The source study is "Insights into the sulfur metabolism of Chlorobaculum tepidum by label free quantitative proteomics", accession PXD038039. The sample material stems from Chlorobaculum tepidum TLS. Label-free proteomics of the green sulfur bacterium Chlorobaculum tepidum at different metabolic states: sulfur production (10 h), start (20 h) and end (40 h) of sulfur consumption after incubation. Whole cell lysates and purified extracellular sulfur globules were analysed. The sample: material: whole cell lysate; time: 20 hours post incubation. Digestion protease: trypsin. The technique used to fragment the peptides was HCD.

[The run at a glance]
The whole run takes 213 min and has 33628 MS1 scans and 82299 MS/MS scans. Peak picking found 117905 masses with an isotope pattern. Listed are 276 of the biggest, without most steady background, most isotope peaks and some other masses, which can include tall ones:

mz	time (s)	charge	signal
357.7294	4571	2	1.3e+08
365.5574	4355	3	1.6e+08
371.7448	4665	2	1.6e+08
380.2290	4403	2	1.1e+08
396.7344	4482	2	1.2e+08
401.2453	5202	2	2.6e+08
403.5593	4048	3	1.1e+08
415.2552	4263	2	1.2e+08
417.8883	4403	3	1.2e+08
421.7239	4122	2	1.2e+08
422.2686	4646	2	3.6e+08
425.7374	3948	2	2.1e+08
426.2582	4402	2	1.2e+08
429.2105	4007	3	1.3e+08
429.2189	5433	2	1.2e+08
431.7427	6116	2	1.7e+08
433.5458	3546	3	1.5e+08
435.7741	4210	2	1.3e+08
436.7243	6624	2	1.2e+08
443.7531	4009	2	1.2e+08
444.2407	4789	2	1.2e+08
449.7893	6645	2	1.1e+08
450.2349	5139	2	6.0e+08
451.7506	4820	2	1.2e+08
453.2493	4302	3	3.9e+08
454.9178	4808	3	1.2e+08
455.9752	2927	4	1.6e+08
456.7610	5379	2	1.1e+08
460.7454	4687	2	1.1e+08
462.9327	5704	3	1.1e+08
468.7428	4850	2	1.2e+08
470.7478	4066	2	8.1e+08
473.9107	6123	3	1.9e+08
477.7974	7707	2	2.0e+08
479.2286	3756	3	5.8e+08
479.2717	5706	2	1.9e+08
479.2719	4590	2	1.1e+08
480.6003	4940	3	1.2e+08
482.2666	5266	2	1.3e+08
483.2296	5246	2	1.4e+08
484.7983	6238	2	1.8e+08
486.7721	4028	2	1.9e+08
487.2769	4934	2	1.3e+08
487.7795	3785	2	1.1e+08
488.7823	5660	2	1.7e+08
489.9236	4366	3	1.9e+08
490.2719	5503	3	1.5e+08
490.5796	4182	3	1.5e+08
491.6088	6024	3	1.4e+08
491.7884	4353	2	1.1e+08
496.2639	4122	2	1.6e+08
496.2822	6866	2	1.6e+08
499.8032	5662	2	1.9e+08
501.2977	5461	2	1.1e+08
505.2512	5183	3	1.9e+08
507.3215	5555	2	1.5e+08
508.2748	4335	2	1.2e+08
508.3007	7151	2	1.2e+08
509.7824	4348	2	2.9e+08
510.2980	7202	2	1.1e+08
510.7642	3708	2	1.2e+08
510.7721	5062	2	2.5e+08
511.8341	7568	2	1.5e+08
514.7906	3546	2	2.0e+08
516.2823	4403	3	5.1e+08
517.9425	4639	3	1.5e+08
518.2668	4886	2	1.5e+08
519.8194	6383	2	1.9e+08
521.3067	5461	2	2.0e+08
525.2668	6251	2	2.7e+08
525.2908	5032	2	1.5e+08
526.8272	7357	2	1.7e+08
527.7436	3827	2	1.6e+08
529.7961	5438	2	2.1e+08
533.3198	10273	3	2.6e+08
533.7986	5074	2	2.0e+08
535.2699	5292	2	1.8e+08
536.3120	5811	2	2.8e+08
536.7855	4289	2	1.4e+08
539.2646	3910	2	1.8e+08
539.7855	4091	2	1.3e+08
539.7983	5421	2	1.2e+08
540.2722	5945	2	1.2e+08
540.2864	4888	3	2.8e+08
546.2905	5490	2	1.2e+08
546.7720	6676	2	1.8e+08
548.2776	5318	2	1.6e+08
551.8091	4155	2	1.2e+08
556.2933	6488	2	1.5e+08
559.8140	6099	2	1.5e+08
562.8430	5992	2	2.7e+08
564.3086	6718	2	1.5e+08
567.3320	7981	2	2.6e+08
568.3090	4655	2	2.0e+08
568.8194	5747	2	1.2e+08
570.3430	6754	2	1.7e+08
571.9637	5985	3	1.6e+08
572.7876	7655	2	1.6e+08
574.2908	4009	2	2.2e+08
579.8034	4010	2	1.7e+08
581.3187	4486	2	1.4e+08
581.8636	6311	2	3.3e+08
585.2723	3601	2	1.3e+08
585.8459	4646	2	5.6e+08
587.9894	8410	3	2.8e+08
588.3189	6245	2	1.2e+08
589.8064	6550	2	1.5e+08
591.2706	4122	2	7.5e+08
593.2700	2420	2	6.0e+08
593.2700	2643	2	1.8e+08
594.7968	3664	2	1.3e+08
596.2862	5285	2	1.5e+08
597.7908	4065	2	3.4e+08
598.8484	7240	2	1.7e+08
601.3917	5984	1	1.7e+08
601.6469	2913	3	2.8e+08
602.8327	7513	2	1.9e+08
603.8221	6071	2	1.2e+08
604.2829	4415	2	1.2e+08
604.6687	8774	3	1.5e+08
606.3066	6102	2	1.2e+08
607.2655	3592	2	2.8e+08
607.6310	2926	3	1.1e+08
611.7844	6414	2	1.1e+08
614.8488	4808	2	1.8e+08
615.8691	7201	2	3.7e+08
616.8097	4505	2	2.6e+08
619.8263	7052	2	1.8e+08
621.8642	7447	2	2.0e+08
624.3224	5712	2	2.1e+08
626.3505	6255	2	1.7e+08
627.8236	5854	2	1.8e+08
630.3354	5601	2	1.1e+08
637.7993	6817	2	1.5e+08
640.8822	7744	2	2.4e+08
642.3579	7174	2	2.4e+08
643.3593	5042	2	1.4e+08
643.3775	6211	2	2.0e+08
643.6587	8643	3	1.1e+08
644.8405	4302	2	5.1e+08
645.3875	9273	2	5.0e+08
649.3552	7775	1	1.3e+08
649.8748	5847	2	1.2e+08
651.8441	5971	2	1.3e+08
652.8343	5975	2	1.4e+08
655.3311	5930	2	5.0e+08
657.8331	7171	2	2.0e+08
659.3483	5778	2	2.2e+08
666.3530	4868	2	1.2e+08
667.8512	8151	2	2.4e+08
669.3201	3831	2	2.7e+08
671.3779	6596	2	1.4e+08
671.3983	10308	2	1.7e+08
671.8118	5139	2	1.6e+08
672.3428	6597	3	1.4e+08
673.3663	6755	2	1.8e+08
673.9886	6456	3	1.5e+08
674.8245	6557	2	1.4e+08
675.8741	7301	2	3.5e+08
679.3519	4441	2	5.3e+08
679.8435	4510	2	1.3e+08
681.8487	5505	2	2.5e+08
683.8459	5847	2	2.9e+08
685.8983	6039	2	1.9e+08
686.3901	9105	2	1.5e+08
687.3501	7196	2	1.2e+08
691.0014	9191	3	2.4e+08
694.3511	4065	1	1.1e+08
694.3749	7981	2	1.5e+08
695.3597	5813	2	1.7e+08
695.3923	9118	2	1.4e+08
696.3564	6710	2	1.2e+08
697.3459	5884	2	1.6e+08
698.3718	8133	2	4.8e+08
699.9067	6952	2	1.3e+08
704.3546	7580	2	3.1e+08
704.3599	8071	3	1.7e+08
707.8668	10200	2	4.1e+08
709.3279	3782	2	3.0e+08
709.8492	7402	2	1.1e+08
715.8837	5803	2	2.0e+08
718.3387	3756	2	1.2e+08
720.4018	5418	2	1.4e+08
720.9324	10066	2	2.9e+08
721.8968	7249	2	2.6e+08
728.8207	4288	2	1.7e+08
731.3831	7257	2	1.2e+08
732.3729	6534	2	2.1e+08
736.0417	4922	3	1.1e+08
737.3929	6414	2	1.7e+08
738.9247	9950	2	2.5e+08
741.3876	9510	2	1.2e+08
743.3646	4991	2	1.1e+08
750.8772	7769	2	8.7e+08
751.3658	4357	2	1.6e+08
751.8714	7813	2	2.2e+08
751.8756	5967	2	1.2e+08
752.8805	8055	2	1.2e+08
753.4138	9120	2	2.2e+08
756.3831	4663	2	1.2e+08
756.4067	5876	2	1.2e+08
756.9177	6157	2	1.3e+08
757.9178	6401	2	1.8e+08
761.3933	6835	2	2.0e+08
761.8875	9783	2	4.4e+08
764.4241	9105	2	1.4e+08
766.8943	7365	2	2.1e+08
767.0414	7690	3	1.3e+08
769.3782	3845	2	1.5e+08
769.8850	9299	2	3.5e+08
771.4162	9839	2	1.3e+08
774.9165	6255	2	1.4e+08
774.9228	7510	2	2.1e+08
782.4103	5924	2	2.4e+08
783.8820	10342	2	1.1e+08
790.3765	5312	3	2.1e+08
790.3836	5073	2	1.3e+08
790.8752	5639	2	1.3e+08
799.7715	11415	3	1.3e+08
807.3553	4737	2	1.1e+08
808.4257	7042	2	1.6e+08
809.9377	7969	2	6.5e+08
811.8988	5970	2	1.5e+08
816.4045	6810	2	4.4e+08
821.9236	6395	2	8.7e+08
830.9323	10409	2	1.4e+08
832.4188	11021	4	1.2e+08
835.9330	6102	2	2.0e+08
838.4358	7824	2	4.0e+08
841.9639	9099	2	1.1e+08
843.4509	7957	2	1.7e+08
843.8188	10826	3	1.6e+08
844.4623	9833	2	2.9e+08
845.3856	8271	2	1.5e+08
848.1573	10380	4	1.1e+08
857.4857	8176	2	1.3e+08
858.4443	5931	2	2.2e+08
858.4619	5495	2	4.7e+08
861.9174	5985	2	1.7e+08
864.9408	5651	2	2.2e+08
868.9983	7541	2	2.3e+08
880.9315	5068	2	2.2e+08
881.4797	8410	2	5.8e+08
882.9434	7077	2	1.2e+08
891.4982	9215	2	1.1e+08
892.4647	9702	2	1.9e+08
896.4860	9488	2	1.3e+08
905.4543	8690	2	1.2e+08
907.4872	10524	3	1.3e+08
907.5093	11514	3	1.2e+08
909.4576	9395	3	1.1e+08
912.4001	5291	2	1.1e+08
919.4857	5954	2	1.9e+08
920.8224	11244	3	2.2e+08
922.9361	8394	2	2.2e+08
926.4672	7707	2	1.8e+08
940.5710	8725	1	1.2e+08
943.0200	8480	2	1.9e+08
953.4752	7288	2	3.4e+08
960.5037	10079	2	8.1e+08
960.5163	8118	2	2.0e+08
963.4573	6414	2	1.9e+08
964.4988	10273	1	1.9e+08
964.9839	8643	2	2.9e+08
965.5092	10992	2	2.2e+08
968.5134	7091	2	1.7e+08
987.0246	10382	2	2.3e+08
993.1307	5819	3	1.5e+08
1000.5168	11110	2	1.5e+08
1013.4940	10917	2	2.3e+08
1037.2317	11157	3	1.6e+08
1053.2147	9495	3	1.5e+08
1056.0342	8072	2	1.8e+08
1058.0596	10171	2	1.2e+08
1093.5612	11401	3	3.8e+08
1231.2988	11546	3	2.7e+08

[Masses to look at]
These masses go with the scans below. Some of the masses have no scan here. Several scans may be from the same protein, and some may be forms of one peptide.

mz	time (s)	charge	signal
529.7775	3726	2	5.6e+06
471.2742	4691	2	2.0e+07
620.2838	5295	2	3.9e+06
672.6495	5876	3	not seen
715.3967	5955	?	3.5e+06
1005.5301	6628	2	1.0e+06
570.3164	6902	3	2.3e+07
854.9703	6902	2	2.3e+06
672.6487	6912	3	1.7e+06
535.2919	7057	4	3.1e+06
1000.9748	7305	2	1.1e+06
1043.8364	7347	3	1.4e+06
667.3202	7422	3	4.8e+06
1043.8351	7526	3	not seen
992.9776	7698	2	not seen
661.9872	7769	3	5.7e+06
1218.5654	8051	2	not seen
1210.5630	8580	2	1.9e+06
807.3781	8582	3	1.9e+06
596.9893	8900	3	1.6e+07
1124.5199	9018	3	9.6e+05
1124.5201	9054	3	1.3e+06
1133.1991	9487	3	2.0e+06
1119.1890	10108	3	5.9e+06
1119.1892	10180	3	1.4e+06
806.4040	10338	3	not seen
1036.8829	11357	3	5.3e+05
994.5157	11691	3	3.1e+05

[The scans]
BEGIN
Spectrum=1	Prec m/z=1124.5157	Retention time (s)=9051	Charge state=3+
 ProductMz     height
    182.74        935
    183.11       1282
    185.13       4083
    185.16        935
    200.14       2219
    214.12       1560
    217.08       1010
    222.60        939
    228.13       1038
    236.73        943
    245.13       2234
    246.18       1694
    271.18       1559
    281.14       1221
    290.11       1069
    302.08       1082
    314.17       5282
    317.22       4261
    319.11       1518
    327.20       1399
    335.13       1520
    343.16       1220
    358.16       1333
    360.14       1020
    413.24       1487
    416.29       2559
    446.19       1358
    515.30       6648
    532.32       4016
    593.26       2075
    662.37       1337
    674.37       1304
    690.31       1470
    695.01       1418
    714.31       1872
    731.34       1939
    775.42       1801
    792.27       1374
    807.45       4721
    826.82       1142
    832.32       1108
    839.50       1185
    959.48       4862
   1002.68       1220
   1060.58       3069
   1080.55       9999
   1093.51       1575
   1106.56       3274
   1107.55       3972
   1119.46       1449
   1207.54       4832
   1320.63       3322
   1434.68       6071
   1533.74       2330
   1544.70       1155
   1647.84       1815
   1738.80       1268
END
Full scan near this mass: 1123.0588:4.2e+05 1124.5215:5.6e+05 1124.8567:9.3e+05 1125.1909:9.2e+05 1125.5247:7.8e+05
Proposed sequence: AIEVNGM[Oxidation]SVETDENGYLVNLDDW[Oxidation]TEEVAVK
Match confidence: 40%
Next best: anything else 60%
Peak identities:
- b2, 185.13
- y2, 246.18
- b3, 314.17
- y3, 317.22
- NGM[Oxidation] internal, 319.11
- LVN internal, 327.20
- NGY internal, 335.13
- EVN internal, 343.16
- EEV internal, 358.16
- TEE internal, 360.14
- b4, 413.24
- y4, 416.29
- y6, 674.37
- b7-NH3, 714.31
- b7, 731.34
- y7, 775.42
- y8-H2O, 959.48
- y10, 1207.54
- y11, 1320.63
- y12, 1434.68
- y13, 1533.74

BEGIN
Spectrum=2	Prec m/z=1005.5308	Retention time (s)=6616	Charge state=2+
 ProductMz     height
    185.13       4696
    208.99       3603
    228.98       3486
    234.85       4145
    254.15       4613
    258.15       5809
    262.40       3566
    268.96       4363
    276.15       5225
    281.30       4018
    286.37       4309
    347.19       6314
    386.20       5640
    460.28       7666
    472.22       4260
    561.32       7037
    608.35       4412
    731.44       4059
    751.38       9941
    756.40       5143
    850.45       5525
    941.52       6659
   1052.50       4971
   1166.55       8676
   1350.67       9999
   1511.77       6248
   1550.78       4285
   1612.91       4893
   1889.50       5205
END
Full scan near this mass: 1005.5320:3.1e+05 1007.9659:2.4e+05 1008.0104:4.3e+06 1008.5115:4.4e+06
Proposed sequence: LINSAHDVSDGGLAVTLAEK
Match confidence: 99%
Peak identities:
- LA internal, 185.13
- y2-H2O, 258.15
- y2, 276.15
- y3, 347.19
- INSA internal, 386.20
- y4, 460.28
- y5, 561.32
- y7, 731.44
- b7, 751.38
- y15++, 756.40
- b8, 850.45
- y10-NH3, 941.52
- b10, 1052.50
- b12, 1166.55
- b14, 1350.67
- y15, 1511.77
- b16, 1550.78

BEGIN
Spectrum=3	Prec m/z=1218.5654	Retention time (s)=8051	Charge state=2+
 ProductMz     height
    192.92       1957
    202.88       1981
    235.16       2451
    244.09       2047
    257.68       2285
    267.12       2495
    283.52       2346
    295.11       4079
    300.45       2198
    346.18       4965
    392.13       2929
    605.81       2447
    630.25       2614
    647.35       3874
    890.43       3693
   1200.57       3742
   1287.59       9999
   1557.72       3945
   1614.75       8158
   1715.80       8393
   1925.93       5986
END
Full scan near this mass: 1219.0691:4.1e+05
Proposed sequence: M[Oxidation]FDTPITGGNVSFYNETSLGGGR
Match confidence: 90%
Peak identities:
- NE internal, 244.09
- a2, 267.12
- b2, 295.11
- y4, 346.18
- b3-H2O, 392.13
- y7, 647.35
- y9, 890.43
- y11, 1200.57
- y12, 1287.59
- y15, 1557.72
- y16, 1614.75
- y17, 1715.80
- y19, 1925.93

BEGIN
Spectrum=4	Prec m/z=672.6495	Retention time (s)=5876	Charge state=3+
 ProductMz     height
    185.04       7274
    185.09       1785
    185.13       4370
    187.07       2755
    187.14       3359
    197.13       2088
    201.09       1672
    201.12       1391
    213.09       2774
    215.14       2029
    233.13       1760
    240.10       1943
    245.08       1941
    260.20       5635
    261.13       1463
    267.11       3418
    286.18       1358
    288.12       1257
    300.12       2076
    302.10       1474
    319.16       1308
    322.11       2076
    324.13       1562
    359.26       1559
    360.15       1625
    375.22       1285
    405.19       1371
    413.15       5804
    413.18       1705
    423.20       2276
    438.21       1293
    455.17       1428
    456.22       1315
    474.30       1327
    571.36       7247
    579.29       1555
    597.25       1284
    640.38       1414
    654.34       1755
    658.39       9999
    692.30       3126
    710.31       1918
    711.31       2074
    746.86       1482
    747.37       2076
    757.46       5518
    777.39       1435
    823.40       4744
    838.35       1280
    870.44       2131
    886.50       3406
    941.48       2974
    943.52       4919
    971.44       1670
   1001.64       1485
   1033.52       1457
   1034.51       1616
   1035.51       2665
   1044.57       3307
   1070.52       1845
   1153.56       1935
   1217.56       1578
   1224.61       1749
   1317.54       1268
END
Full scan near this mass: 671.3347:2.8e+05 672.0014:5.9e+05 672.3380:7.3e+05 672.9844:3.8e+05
Proposed sequence: IAEDEGIAM[Oxidation]EAGHW[Oxidation]DLVK
Match confidence: 35%
Next best: anything else 65%
Peak identities:
- b2, 185.13
- a3, 286.18
- y3, 359.26
- y4, 474.30
- b6-H2O, 597.25
- y7, 870.44
- y8, 941.48
- y9, 1070.52
- y10-CH4SO, 1153.56
- y10, 1217.56

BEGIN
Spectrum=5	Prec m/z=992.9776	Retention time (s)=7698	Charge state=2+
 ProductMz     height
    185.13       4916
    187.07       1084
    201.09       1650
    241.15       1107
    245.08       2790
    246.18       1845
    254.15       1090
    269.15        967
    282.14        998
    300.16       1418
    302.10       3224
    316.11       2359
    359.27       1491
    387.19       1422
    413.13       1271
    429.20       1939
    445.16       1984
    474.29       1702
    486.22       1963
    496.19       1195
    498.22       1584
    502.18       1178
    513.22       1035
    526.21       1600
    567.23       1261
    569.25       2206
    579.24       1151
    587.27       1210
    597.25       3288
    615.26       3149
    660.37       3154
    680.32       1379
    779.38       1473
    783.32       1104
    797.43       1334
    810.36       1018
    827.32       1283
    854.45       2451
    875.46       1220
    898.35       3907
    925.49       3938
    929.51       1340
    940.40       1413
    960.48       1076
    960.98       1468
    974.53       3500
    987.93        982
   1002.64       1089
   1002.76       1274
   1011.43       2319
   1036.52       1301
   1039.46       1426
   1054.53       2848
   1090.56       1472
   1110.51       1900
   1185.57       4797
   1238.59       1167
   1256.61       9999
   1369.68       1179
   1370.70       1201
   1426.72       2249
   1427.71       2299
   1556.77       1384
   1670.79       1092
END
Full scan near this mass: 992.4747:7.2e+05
Proposed sequence: IAEDEGIAMEAGHWDLVK at M+1
Match confidence: 99%
Peak identities:
- b2, 185.13
- EG internal, 187.07
- AE internal, 201.09
- ED internal, 245.08
- y2, 246.18
- EGI-H2O internal, 282.14
- EGI internal, 300.16
- DEG internal, 302.10
- AED internal, 316.11
- y3, 359.27
- b4, 429.20
- AEDE internal, 445.16
- y4, 474.29
- GHWD internal, 496.19
- a6, 587.27
- b6-H2O, 597.25
- b6, 615.26
- y5, 660.37
- y6, 797.43
- y7, 854.45
- y8, 925.49
- y9-H2O, 1036.52
- y9, 1054.53
- y10, 1185.57
- y11-H2O, 1238.59
- y11, 1256.61
- y12, 1369.68
- y12 isotope, 1370.70
- y13, 1426.72
- y13 isotope, 1427.71
- y15, 1670.79

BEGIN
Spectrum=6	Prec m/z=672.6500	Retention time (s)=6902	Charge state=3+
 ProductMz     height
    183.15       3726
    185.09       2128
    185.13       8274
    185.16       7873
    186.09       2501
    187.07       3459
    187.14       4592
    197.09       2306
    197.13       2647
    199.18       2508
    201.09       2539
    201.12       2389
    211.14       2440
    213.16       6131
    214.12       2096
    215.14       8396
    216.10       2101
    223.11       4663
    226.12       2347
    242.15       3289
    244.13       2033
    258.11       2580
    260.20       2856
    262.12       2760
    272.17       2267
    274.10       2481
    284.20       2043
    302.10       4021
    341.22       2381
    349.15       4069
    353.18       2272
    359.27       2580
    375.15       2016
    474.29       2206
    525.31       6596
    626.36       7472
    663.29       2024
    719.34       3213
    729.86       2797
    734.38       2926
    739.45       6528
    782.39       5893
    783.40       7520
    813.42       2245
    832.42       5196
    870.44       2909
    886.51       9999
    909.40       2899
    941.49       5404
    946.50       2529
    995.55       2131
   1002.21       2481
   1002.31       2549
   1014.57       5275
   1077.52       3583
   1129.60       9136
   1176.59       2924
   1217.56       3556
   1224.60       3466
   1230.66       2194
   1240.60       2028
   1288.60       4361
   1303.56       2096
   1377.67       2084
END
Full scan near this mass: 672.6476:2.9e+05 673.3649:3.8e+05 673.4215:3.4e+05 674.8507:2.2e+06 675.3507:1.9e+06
Proposed sequence: IAEDEGIAM[Oxidation]EAGHW[Oxidation]DLVK
Match confidence: 35%
Next best: anything else 65%
Peak identities:
- b2, 185.13
- y3, 359.27
- y4, 474.29
- y13++, 729.86
- y6, 813.42
- y7, 870.44
- y8, 941.49
- y10, 1217.56
- y11-CH4SO, 1224.60
- y11, 1288.60

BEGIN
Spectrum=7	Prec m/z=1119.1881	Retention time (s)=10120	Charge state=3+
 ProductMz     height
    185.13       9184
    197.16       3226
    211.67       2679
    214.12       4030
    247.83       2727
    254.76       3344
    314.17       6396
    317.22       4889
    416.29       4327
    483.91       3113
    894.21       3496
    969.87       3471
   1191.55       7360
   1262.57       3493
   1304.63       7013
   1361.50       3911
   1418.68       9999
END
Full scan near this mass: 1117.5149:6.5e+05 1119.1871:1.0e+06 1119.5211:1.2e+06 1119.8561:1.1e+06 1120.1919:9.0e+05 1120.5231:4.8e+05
Proposed sequence: AIEVNGM[Oxidation]SVETDENGYLVNLDDWTEEVAVK
Match confidence: 90%
Peak identities:
- b2, 185.13
- VN internal, 214.12
- b3, 314.17
- y3, 317.22
- y4, 416.29
- y10, 1191.55
- b12, 1262.57
- y11, 1304.63
- y12, 1418.68

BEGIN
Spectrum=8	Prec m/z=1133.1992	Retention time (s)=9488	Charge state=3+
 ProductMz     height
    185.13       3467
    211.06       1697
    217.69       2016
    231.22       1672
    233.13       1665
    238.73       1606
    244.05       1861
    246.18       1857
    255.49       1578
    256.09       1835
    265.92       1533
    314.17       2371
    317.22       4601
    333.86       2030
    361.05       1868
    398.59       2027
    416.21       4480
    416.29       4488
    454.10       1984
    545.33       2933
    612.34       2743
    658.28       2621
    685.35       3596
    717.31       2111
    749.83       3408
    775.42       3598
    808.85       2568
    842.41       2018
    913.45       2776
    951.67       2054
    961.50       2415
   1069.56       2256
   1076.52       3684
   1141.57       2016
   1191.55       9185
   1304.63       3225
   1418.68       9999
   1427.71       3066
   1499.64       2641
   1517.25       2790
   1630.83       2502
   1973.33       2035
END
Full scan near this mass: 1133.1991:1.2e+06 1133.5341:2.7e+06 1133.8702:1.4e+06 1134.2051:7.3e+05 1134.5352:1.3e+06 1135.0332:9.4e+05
Relative to scan 7, the neutral mass is about 42.03 Da heavier. Shared peaks include scan 7's y3, y4, y10, y11 and y12.
Proposed sequence: [Acetyl]-AIEVNGM[Oxidation]SVETDENGYLVNLDDWTEEVAVK
Match confidence: 90%
Peak identities:
- y2, 246.18
- y3, 317.22
- y4, 416.29
- y5, 545.33
- y7, 775.42
- y8, 961.50
- y9, 1076.52
- y10, 1191.55
- y11, 1304.63
- y12, 1418.68
- y14, 1630.83

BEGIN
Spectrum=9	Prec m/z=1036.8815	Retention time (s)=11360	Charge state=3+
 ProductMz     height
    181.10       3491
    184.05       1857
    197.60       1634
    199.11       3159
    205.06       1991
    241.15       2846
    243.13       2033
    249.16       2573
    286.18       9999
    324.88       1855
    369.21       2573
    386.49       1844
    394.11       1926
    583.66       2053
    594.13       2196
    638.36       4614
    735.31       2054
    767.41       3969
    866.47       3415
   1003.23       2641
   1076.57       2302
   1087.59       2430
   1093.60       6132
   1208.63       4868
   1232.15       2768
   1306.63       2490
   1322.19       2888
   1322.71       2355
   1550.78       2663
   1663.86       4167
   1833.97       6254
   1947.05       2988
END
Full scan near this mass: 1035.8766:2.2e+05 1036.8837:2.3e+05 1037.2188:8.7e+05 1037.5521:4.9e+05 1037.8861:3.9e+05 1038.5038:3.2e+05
Proposed sequence: TAIYPTPTIGM[Oxidation]IGLLDNIDNLVESTFRK
Match confidence: 90%
Peak identities:
- PT-H2O internal, 181.10
- PT internal, 199.11
- GM[Oxidation] internal, 205.06
- b3, 286.18
- PTIG internal, 369.21
- y5, 638.36
- y6, 767.41
- y7, 866.47
- y9-NH3, 1076.57
- y9, 1093.60
- y10, 1208.63
- y24-NH3++, 1322.19
- y13, 1550.78
- y14, 1663.86
- y16, 1833.97
- y17, 1947.05

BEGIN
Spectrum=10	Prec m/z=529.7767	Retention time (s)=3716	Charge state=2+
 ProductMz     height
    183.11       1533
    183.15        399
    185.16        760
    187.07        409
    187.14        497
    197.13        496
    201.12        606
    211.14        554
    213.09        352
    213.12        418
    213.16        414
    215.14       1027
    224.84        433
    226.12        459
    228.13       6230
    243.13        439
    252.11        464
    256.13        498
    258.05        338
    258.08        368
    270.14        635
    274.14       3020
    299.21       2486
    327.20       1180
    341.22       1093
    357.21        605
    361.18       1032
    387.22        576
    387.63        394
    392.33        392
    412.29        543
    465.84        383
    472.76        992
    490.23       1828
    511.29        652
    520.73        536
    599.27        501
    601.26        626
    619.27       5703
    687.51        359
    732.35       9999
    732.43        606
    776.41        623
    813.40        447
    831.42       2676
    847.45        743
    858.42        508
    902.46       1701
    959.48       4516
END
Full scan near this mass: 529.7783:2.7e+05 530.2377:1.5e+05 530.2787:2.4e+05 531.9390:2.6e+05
Proposed sequence: VGAVIEEADR
Match confidence: 99%
Peak identities:
- VI-CO internal, 185.16
- AD internal, 187.07
- VI internal, 213.16
- IE-CO internal, 215.14
- b3, 228.13
- IE internal, 243.13
- a4, 299.21
- b4, 327.20
- GAVI internal, 341.22
- y3, 361.18
- y4, 490.23
- y5-H2O, 601.26
- y5, 619.27
- y6, 732.35
- y7-H2O, 813.40
- y7, 831.42
- y8, 902.46
- y9, 959.48

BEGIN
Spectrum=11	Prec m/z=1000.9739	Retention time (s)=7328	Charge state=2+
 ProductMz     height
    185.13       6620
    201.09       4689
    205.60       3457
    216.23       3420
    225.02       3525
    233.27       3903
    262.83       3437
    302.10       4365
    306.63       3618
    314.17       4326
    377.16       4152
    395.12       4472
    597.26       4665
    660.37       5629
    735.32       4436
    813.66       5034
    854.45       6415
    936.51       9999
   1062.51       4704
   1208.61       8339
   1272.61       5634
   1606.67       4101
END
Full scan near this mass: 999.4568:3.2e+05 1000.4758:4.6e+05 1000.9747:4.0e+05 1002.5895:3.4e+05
Proposed sequence: IAEDEGIAM[Oxidation]EAGHWDLVK at M+1
Match confidence: 85%
Next best: anything else 15%
Peak identities:
- b2, 185.13
- DEG internal, 302.10
- b3, 314.17
- b6-H2O, 597.26
- y5, 660.37
- y7, 854.45
- y11-CH4SO, 1208.61
- y11, 1272.61

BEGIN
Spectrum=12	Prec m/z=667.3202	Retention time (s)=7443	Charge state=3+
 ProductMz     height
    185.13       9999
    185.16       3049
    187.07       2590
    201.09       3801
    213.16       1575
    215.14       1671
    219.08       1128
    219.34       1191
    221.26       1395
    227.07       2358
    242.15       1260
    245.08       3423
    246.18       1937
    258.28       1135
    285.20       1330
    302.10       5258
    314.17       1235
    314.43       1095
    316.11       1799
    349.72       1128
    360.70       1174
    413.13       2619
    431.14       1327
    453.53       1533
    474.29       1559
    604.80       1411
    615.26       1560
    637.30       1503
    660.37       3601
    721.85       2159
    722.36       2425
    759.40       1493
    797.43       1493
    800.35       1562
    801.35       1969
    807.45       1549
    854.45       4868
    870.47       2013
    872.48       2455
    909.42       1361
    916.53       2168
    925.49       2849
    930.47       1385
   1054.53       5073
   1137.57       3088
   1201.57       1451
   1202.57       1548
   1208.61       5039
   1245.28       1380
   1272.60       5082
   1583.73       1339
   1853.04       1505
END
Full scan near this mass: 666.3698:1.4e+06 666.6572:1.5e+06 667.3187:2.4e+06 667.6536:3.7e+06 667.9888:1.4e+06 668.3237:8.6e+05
Proposed sequence: IAEDEGIAM[Oxidation]EAGHWDLVK
Match confidence: 99%
Peak identities:
- b2, 185.13
- GIA internal, 242.15
- y2, 246.18
- DEG internal, 302.10
- b3, 314.17
- AED internal, 316.11
- EDEG internal, 431.14
- y4, 474.29
- b6, 615.26
- y5, 660.37
- y13++, 721.85
- y13++ isotope, 722.36
- y6, 797.43
- y7, 854.45
- y8, 925.49
- y9, 1054.53
- y10-CH4SO, 1137.57
- y10, 1201.57
- y10 isotope, 1202.57
- y11-CH4SO, 1208.61
- y11, 1272.60

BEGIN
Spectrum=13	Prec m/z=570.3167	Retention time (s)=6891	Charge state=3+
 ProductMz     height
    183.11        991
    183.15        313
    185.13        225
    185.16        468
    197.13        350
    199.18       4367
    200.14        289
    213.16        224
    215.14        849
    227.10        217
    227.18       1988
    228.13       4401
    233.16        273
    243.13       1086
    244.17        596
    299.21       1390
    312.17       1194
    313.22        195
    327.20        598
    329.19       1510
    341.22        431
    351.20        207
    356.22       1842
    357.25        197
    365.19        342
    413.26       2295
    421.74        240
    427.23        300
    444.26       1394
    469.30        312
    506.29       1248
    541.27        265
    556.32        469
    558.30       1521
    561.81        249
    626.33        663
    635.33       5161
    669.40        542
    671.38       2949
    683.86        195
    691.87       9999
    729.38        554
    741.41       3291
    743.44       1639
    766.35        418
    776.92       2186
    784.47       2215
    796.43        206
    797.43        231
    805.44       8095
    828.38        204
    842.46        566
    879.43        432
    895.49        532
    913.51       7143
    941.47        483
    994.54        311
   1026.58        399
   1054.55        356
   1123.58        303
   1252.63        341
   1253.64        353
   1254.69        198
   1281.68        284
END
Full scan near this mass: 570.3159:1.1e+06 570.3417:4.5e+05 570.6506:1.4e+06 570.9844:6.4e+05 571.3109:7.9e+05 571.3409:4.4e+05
Proposed sequence: VGAVIEEADRLNIPGR
Match confidence: 99%
Peak identities:
- VI-CO internal, 185.16
- a3, 200.14
- VI internal, 213.16
- IE-CO internal, 215.14
- b3, 228.13
- IE internal, 243.13
- a4, 299.21
- y3-NH3, 312.17
- b4, 327.20
- y3, 329.19
- LNI internal, 341.22
- y7++, 413.26
- y9++, 506.29
- y5, 556.32
- y10-H2O++, 561.81
- y11-H2O++, 626.33
- y11++, 635.33
- y6, 669.40
- y12++, 691.87
- y13++, 741.41
- y14++, 776.92
- y15-H2O++, 796.43
- y15++, 805.44
- y9-NH3, 994.54
- y10-NH3, 1123.58
- y11-NH3, 1252.63
- y11-NH3 isotope, 1253.64
Likely also present: LIEIINPTAR (2+, m/z 570.34): b2 227.18, b3 356.22, y4 444.26, b4 469.30, y5 558.30, y6 671.38, y7 784.47, y8 913.51

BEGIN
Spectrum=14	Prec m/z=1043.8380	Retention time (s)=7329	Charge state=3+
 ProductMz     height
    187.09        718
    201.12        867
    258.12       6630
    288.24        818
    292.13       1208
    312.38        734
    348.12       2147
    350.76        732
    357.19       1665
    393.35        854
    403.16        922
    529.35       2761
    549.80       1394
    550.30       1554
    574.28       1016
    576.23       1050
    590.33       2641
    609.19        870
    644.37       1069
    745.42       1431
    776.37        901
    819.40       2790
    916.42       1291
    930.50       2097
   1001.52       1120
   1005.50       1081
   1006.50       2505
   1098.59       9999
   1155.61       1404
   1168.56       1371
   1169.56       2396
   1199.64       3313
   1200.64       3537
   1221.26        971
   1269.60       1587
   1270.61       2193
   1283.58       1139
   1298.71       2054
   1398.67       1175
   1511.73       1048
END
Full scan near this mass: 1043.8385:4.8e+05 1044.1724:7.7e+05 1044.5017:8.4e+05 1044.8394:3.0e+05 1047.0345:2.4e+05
Proposed sequence: AWVYQQYDSM[Oxidation]VQTNTVTPAGQTDAAVIR
Match confidence: 90%
Peak identities:
- TV internal, 201.12
- b2, 258.12
- YQ internal, 292.13
- b3, 357.19
- y5, 529.35
- y11++, 549.80
- y11++ isotope, 550.30
- y6, 644.37
- y7, 745.42
- b6, 776.37
- y9, 930.50
- y10, 1001.52
- y11, 1098.59
- y22-H2O++, 1168.56
- y12, 1199.64
- y12 isotope, 1200.64
- y13, 1298.71
Likely also present: TMDLDLQTYSVGGDSTINR (2+, m/z 1043.49): b3 348.12, b5 576.23, y5 590.33, y8 819.40, y10 1005.50, y12 1269.60

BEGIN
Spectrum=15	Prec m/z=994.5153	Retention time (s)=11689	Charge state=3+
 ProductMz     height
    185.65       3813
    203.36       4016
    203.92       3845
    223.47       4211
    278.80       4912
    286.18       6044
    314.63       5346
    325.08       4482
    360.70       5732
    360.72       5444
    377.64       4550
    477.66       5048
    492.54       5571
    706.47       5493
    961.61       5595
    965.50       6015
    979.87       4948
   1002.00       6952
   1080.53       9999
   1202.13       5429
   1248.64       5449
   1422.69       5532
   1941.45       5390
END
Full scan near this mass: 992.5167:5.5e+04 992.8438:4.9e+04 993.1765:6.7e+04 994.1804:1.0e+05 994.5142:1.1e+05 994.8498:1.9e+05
Proposed sequence: TAIYPTPTIGM[Oxidation]IGLLDNIDNLVESTFR at M+1
Match confidence: 60%
Next best: anything else 40%
Peak identities:
- b3, 286.18
- y8, 965.50
- y9, 1080.53
- y12, 1422.69

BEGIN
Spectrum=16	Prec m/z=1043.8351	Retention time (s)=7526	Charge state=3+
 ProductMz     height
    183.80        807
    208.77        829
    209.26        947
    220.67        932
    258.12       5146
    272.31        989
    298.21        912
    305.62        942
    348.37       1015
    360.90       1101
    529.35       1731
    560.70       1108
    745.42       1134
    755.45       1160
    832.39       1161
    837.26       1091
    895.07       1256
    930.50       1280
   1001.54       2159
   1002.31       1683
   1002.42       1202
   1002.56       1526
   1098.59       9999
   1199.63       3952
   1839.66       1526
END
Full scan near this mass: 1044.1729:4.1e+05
The same precursor as scan 14, but 3 min later. Shared peaks include scan 14's b2, y5, y7, y9, y10, y11 and y12.
Proposed sequence: AWVYQQYDSM[Oxidation]VQTNTVTPAGQTDAAVIR
Match confidence: 90%
Peak identities:
- b2, 258.12
- y5, 529.35
- y7, 745.42
- y9, 930.50
- y10, 1001.54
- y11, 1098.59
- y12, 1199.63

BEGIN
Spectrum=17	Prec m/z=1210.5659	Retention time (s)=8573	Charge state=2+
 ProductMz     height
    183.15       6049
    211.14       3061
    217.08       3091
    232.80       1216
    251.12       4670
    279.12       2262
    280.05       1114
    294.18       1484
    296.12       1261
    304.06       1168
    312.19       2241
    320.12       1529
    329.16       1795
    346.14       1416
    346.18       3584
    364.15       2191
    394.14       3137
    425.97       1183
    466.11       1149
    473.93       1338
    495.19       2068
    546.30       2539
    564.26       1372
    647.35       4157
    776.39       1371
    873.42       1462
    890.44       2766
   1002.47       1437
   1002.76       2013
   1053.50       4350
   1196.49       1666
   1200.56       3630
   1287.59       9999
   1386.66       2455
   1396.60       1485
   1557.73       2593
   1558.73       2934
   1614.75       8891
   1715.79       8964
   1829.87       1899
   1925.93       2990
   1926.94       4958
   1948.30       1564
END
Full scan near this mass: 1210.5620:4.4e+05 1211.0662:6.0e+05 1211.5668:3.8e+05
Compared with scan 3, the neutral mass is about 16.00 Da lighter. The peaks in common include that scan's y7, y9, y11, y12, y15, y16, y17 and y19. Shifted by that mass: that scan's b2 to 279.12.
Proposed sequence: MFDTPITGGNVSFYNETSLGGGR
Match confidence: 99%
Peak identities:
- PI-CO internal, 183.15
- PI internal, 211.14
- DT internal, 217.08
- a2, 251.12
- b2, 279.12
- TPI-H2O internal, 294.18
- TPI internal, 312.19
- y4-NH3, 329.16
- FDT-H2O internal, 346.14
- y4, 346.18
- FDT internal, 364.15
- b3, 394.14
- b4, 495.19
- y6, 546.30
- y7, 647.35
- y8, 776.39
- y9, 890.44
- y10, 1053.50
- y11, 1200.56
- y12, 1287.59
- y13, 1386.66
- y15, 1557.73
- y15 isotope, 1558.73
- y16, 1614.75
- y17, 1715.79
- y19, 1925.93
- y19 isotope, 1926.94

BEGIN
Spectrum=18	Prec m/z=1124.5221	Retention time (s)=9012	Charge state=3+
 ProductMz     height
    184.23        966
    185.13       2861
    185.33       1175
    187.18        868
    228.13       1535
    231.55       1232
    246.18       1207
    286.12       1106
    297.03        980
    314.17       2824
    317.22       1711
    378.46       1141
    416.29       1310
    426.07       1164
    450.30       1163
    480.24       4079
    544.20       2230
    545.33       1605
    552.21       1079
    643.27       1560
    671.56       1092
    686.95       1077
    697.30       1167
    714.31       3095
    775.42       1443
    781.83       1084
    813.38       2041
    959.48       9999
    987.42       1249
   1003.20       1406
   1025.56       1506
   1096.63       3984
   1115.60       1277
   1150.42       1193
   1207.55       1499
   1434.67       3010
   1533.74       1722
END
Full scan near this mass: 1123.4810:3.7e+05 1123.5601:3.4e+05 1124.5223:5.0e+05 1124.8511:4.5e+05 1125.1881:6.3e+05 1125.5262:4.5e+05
Proposed sequence: AIEVNGM[Oxidation]SVETDENGYLVNLDDW[Oxidation]TEEVAVK
Match confidence: 40%
Next best: anything else 60%
Peak identities:
- b2, 185.13
- NL internal, 228.13
- y2, 246.18
- b3, 314.17
- y3, 317.22
- y4, 416.29
- y8-H2O++, 480.24
- y5, 545.33
- b7-NH3, 714.31
- y7, 775.42
- y8-H2O, 959.48
- y10, 1207.55
- y12, 1434.67
- y13, 1533.74

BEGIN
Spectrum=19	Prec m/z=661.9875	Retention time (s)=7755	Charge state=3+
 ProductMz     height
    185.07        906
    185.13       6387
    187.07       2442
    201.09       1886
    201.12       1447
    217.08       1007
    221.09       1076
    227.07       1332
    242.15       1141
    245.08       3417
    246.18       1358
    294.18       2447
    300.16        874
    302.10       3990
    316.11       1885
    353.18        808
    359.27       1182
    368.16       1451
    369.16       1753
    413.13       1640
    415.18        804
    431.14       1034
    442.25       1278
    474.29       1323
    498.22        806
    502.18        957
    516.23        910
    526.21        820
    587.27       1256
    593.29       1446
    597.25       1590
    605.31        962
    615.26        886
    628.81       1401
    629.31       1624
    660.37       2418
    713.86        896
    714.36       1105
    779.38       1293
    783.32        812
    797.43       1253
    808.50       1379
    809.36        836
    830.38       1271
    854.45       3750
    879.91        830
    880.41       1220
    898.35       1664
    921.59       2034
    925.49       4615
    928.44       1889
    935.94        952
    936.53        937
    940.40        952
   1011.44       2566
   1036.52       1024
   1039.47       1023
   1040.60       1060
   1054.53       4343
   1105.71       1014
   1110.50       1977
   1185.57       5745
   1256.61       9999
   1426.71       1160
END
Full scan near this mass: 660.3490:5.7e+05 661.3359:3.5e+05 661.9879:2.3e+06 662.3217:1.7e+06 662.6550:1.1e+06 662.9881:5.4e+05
Compared with scan 12, this peptide measures about 16.00 Da lighter. Shared peaks include that scan's b6, y2, y4, y5, y6, y7, y8 and y9. Moved by the same mass, divided by the ion's charge: scan 12's y10 to 1185.57, y11 to 1256.61, y13++ to 713.86.
Proposed sequence: IAEDEGIAMEAGHWDLVK
Match confidence: 99%
Peak identities:
- b2, 185.13
- EG internal, 187.07
- AE internal, 201.09
- ED-CO internal, 217.08
- ED-H2O internal, 227.07
- GIA internal, 242.15
- ED internal, 245.08
- y2, 246.18
- EGI internal, 300.16
- DEG internal, 302.10
- AED internal, 316.11
- y3, 359.27
- DEGI internal, 415.18
- EDEG internal, 431.14
- y4, 474.29
- a6, 587.27
- y10++, 593.29
- b6-H2O, 597.25
- b6, 615.26
- y11++, 628.81
- y11++ isotope, 629.31
- y5, 660.37
- y13++, 713.86
- y13++ isotope, 714.36
- y6, 797.43
- y7, 854.45
- y8, 925.49
- y17++, 935.94
- y9-H2O, 1036.52
- y9, 1054.53
- y10, 1185.57
- y11, 1256.61
- y13, 1426.71

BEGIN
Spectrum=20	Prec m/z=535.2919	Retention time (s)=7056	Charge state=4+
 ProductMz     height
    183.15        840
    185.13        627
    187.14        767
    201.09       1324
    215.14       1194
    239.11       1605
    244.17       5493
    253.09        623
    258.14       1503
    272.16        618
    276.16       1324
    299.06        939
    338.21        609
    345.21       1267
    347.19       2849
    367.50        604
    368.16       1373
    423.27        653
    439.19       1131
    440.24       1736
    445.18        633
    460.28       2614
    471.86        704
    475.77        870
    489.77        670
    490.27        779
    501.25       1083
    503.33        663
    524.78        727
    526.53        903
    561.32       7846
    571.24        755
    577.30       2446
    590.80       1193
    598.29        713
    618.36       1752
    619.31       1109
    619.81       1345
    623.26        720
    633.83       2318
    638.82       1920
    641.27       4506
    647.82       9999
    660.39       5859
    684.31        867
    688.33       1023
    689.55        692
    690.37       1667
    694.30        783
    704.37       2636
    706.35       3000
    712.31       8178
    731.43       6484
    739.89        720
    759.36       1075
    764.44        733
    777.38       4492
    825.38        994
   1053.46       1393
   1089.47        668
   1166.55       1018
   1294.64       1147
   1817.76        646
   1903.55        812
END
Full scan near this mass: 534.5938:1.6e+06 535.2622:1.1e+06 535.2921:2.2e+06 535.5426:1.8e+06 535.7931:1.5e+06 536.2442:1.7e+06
Compared with scan 2, the neutral mass is about 128.09 Da heavier. Shared peaks include scan 2's y2, y3, y4, y5 and y7. Shifted by that mass: that scan's b12 to 1294.64 (b13 here).
Proposed sequence: KLINSAHDVSDGGLAVTLAEK
Match confidence: 99%
Peak identities:
- LA internal, 185.13
- TL-CO internal, 187.14
- AE internal, 201.09
- TL internal, 215.14
- HD internal, 253.09
- y2-H2O, 258.14
- y5-H2O++, 272.16
- y2, 276.16
- y3, 347.19
- b8++, 440.24
- y4, 460.28
- b9++, 489.77
- b9++ isotope, 490.27
- y5, 561.32
- b11++, 590.80
- b12++, 619.31
- b12++ isotope, 619.81
- b13-H2O++, 638.82
- b13++, 647.82
- y6, 660.39
- b14++, 704.37
- y7, 731.43
- b15++, 739.89
- b7, 764.44
- b13, 1294.64
Likely also present: THEAMAALAETMTPK (3+, m/z 534.59): b2 239.11, y2 244.17, y3 345.21, b3 368.16, b4 439.19, y5 577.30, b6 641.27, y6 706.35, b7 712.31, y7 777.38

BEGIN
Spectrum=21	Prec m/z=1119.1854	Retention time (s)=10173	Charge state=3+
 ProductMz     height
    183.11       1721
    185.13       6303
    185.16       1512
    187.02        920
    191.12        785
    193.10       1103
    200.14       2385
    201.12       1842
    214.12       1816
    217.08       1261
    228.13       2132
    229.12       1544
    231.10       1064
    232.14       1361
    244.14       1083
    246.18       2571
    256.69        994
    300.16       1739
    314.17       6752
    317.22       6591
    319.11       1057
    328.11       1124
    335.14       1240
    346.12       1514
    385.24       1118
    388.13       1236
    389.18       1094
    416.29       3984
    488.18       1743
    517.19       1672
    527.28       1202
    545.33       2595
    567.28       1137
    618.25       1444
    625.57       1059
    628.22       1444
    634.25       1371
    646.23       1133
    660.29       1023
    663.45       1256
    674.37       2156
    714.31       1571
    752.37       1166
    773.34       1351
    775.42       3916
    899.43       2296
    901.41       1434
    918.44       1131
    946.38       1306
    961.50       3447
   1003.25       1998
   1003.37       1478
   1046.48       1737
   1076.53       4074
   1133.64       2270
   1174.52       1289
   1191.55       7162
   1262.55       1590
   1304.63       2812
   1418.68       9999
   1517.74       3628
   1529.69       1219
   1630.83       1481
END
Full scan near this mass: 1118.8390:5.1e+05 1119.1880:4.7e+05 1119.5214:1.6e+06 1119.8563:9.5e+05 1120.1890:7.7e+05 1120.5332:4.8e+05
Same precursor as scan 7. Recurring here: scan 7's b2, b3, b12, y3, y4, y10, y11 and y12.
Proposed sequence: AIEVNGM[Oxidation]SVETDENGYLVNLDDWTEEVAVK
Match confidence: 99%
Peak identities:
- b2, 185.13
- NL-CO internal, 200.14
- EV-CO internal, 201.12
- VN internal, 214.12
- TD internal, 217.08
- NL internal, 228.13
- EV internal, 229.12
- ET internal, 231.10
- y2, 246.18
- EVA internal, 300.16
- b3, 314.17
- y3, 317.22
- NGM[Oxidation] internal, 319.11
- ETD-H2O internal, 328.11
- NGY internal, 335.14
- ETD internal, 346.12
- y4, 416.29
- b5, 527.28
- y5, 545.33
- b6-NH3, 567.28
- y6, 674.37
- b7-NH3, 714.31
- y7, 775.42
- b9-H2O, 899.43
- y8, 961.50
- b10, 1046.48
- y9, 1076.53
- y10-NH3, 1174.52
- y10, 1191.55
- b12, 1262.55
- y11, 1304.63
- y12, 1418.68
- y13, 1517.74
- y14, 1630.83

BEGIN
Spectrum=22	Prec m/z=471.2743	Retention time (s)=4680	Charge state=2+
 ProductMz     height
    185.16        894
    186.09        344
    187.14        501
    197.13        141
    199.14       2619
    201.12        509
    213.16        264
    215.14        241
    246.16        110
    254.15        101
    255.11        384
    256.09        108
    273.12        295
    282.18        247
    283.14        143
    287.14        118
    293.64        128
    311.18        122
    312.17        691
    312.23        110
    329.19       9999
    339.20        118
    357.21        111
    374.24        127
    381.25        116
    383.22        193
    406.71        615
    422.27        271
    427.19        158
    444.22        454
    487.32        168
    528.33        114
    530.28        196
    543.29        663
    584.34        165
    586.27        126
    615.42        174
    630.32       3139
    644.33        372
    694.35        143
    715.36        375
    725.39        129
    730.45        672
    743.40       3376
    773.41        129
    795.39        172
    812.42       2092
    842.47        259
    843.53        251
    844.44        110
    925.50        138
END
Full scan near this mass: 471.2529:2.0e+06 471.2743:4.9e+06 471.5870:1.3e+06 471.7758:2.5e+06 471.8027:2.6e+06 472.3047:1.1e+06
Proposed sequence: VVISVDPGR
Match confidence: 99%
Peak identities:
- b2, 199.14
- IS internal, 201.12
- y3-H2O, 311.18
- y3-NH3, 312.17
- b3, 312.23
- y3, 329.19
- b4-H2O, 381.25
- y4-NH3, 427.19
- y4, 444.22
- y5, 543.29
- y6, 630.32
- y7-H2O, 725.39
- y7, 743.40
- y8, 842.47
Likely also present: VLDKLNIK (2+, m/z 471.80): b2 213.16, y3 374.24, y4 487.32, y5 615.42, y6 730.45, y7 843.53

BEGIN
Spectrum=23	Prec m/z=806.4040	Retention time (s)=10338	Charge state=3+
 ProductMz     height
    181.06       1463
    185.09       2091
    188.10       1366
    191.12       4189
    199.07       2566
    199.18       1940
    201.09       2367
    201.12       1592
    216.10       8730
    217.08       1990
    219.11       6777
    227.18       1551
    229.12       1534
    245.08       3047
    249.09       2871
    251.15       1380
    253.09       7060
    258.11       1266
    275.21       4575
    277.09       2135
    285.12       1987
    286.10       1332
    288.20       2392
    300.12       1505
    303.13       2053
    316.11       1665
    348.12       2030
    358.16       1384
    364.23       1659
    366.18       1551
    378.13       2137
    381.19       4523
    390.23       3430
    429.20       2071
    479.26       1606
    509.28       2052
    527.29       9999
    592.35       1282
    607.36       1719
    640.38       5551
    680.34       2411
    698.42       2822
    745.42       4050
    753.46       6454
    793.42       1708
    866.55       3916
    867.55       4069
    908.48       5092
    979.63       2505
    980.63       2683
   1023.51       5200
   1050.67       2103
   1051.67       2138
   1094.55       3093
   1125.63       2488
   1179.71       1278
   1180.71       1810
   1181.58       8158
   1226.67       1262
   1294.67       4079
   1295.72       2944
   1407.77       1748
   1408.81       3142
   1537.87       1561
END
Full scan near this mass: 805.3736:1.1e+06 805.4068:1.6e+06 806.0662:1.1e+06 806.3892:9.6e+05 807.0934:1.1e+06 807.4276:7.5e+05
Proposed sequence: IAEDEGIAM[Oxidation]EAGHWDLVKFLR at M+1
Match confidence: 30%
Next best: anything else 70%
Peak identities:
- y2, 288.20
- b4, 429.20
- y9++, 607.36

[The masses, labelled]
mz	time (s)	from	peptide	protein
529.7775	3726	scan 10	VGAVIEEADR	purL
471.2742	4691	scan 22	VVISVDPGR	purL
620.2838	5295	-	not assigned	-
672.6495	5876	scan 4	IAEDEGIAM[Oxidation]EAGHW[Oxidation]DLVK (only a guess)	dsrC-1, if the peptide is right
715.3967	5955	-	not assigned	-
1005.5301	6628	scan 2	LINSAHDVSDGGLAVTLAEK	purL
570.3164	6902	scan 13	VGAVIEEADRLNIPGR	purL
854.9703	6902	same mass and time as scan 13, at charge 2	VGAVIEEADRLNIPGR	purL
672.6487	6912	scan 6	IAEDEGIAM[Oxidation]EAGHW[Oxidation]DLVK (only a guess)	dsrC-1, if the peptide is right
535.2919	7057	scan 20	KLINSAHDVSDGGLAVTLAEK	purL
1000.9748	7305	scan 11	IAEDEGIAM[Oxidation]EAGHWDLVK at M+1	dsrC-1
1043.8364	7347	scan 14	AWVYQQYDSM[Oxidation]VQTNTVTPAGQTDAAVIR	purL
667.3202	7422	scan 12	IAEDEGIAM[Oxidation]EAGHWDLVK	dsrC-1
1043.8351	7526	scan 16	AWVYQQYDSM[Oxidation]VQTNTVTPAGQTDAAVIR	purL
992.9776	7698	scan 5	IAEDEGIAMEAGHWDLVK at M+1	dsrC-1
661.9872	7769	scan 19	IAEDEGIAMEAGHWDLVK	dsrC-1
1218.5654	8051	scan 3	M[Oxidation]FDTPITGGNVSFYNETSLGGGR	purL
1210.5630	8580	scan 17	MFDTPITGGNVSFYNETSLGGGR	purL
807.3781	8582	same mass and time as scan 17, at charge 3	MFDTPITGGNVSFYNETSLGGGR	purL
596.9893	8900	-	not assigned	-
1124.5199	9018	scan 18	AIEVNGM[Oxidation]SVETDENGYLVNLDDW[Oxidation]TEEVAVK (only a guess)	dsrC-1, if the peptide is right
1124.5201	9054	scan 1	AIEVNGM[Oxidation]SVETDENGYLVNLDDW[Oxidation]TEEVAVK (only a guess)	dsrC-1, if the peptide is right
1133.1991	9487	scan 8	[Acetyl]-AIEVNGM[Oxidation]SVETDENGYLVNLDDWTEEVAVK	dsrC-1
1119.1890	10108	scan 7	AIEVNGM[Oxidation]SVETDENGYLVNLDDWTEEVAVK	dsrC-1
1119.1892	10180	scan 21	AIEVNGM[Oxidation]SVETDENGYLVNLDDWTEEVAVK	dsrC-1
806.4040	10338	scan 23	IAEDEGIAM[Oxidation]EAGHWDLVKFLR at M+1 (only a guess)	dsrC-1, if the peptide is right
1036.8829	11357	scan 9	TAIYPTPTIGM[Oxidation]IGLLDNIDNLVESTFRK	purL
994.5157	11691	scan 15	TAIYPTPTIGM[Oxidation]IGLLDNIDNLVESTFR at M+1 (uncertain)	purL, if the peptide is right

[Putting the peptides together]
- Scans 2, 3, 9, 10, 13, 14, 16, 17, 20 and 22: 8 peptides of Phosphoribosylformylglycinamidine synthase subunit PurL (purL, Q8KD17). These scans cover residues 424-451, 530-580, 634-654 and 691-715 of its 759 residues. Scan 15 may belong here too.
- Scans 5, 7, 8, 11, 12, 19 and 21: 2 peptides of Sulfite reductase, dissimilatory-type, gamma subunit (dsrC-1, Q8K5F4). These scans cover residues 2-49 of its 111 residues. Scans 1, 4, 6, 18 and 23 may belong here too.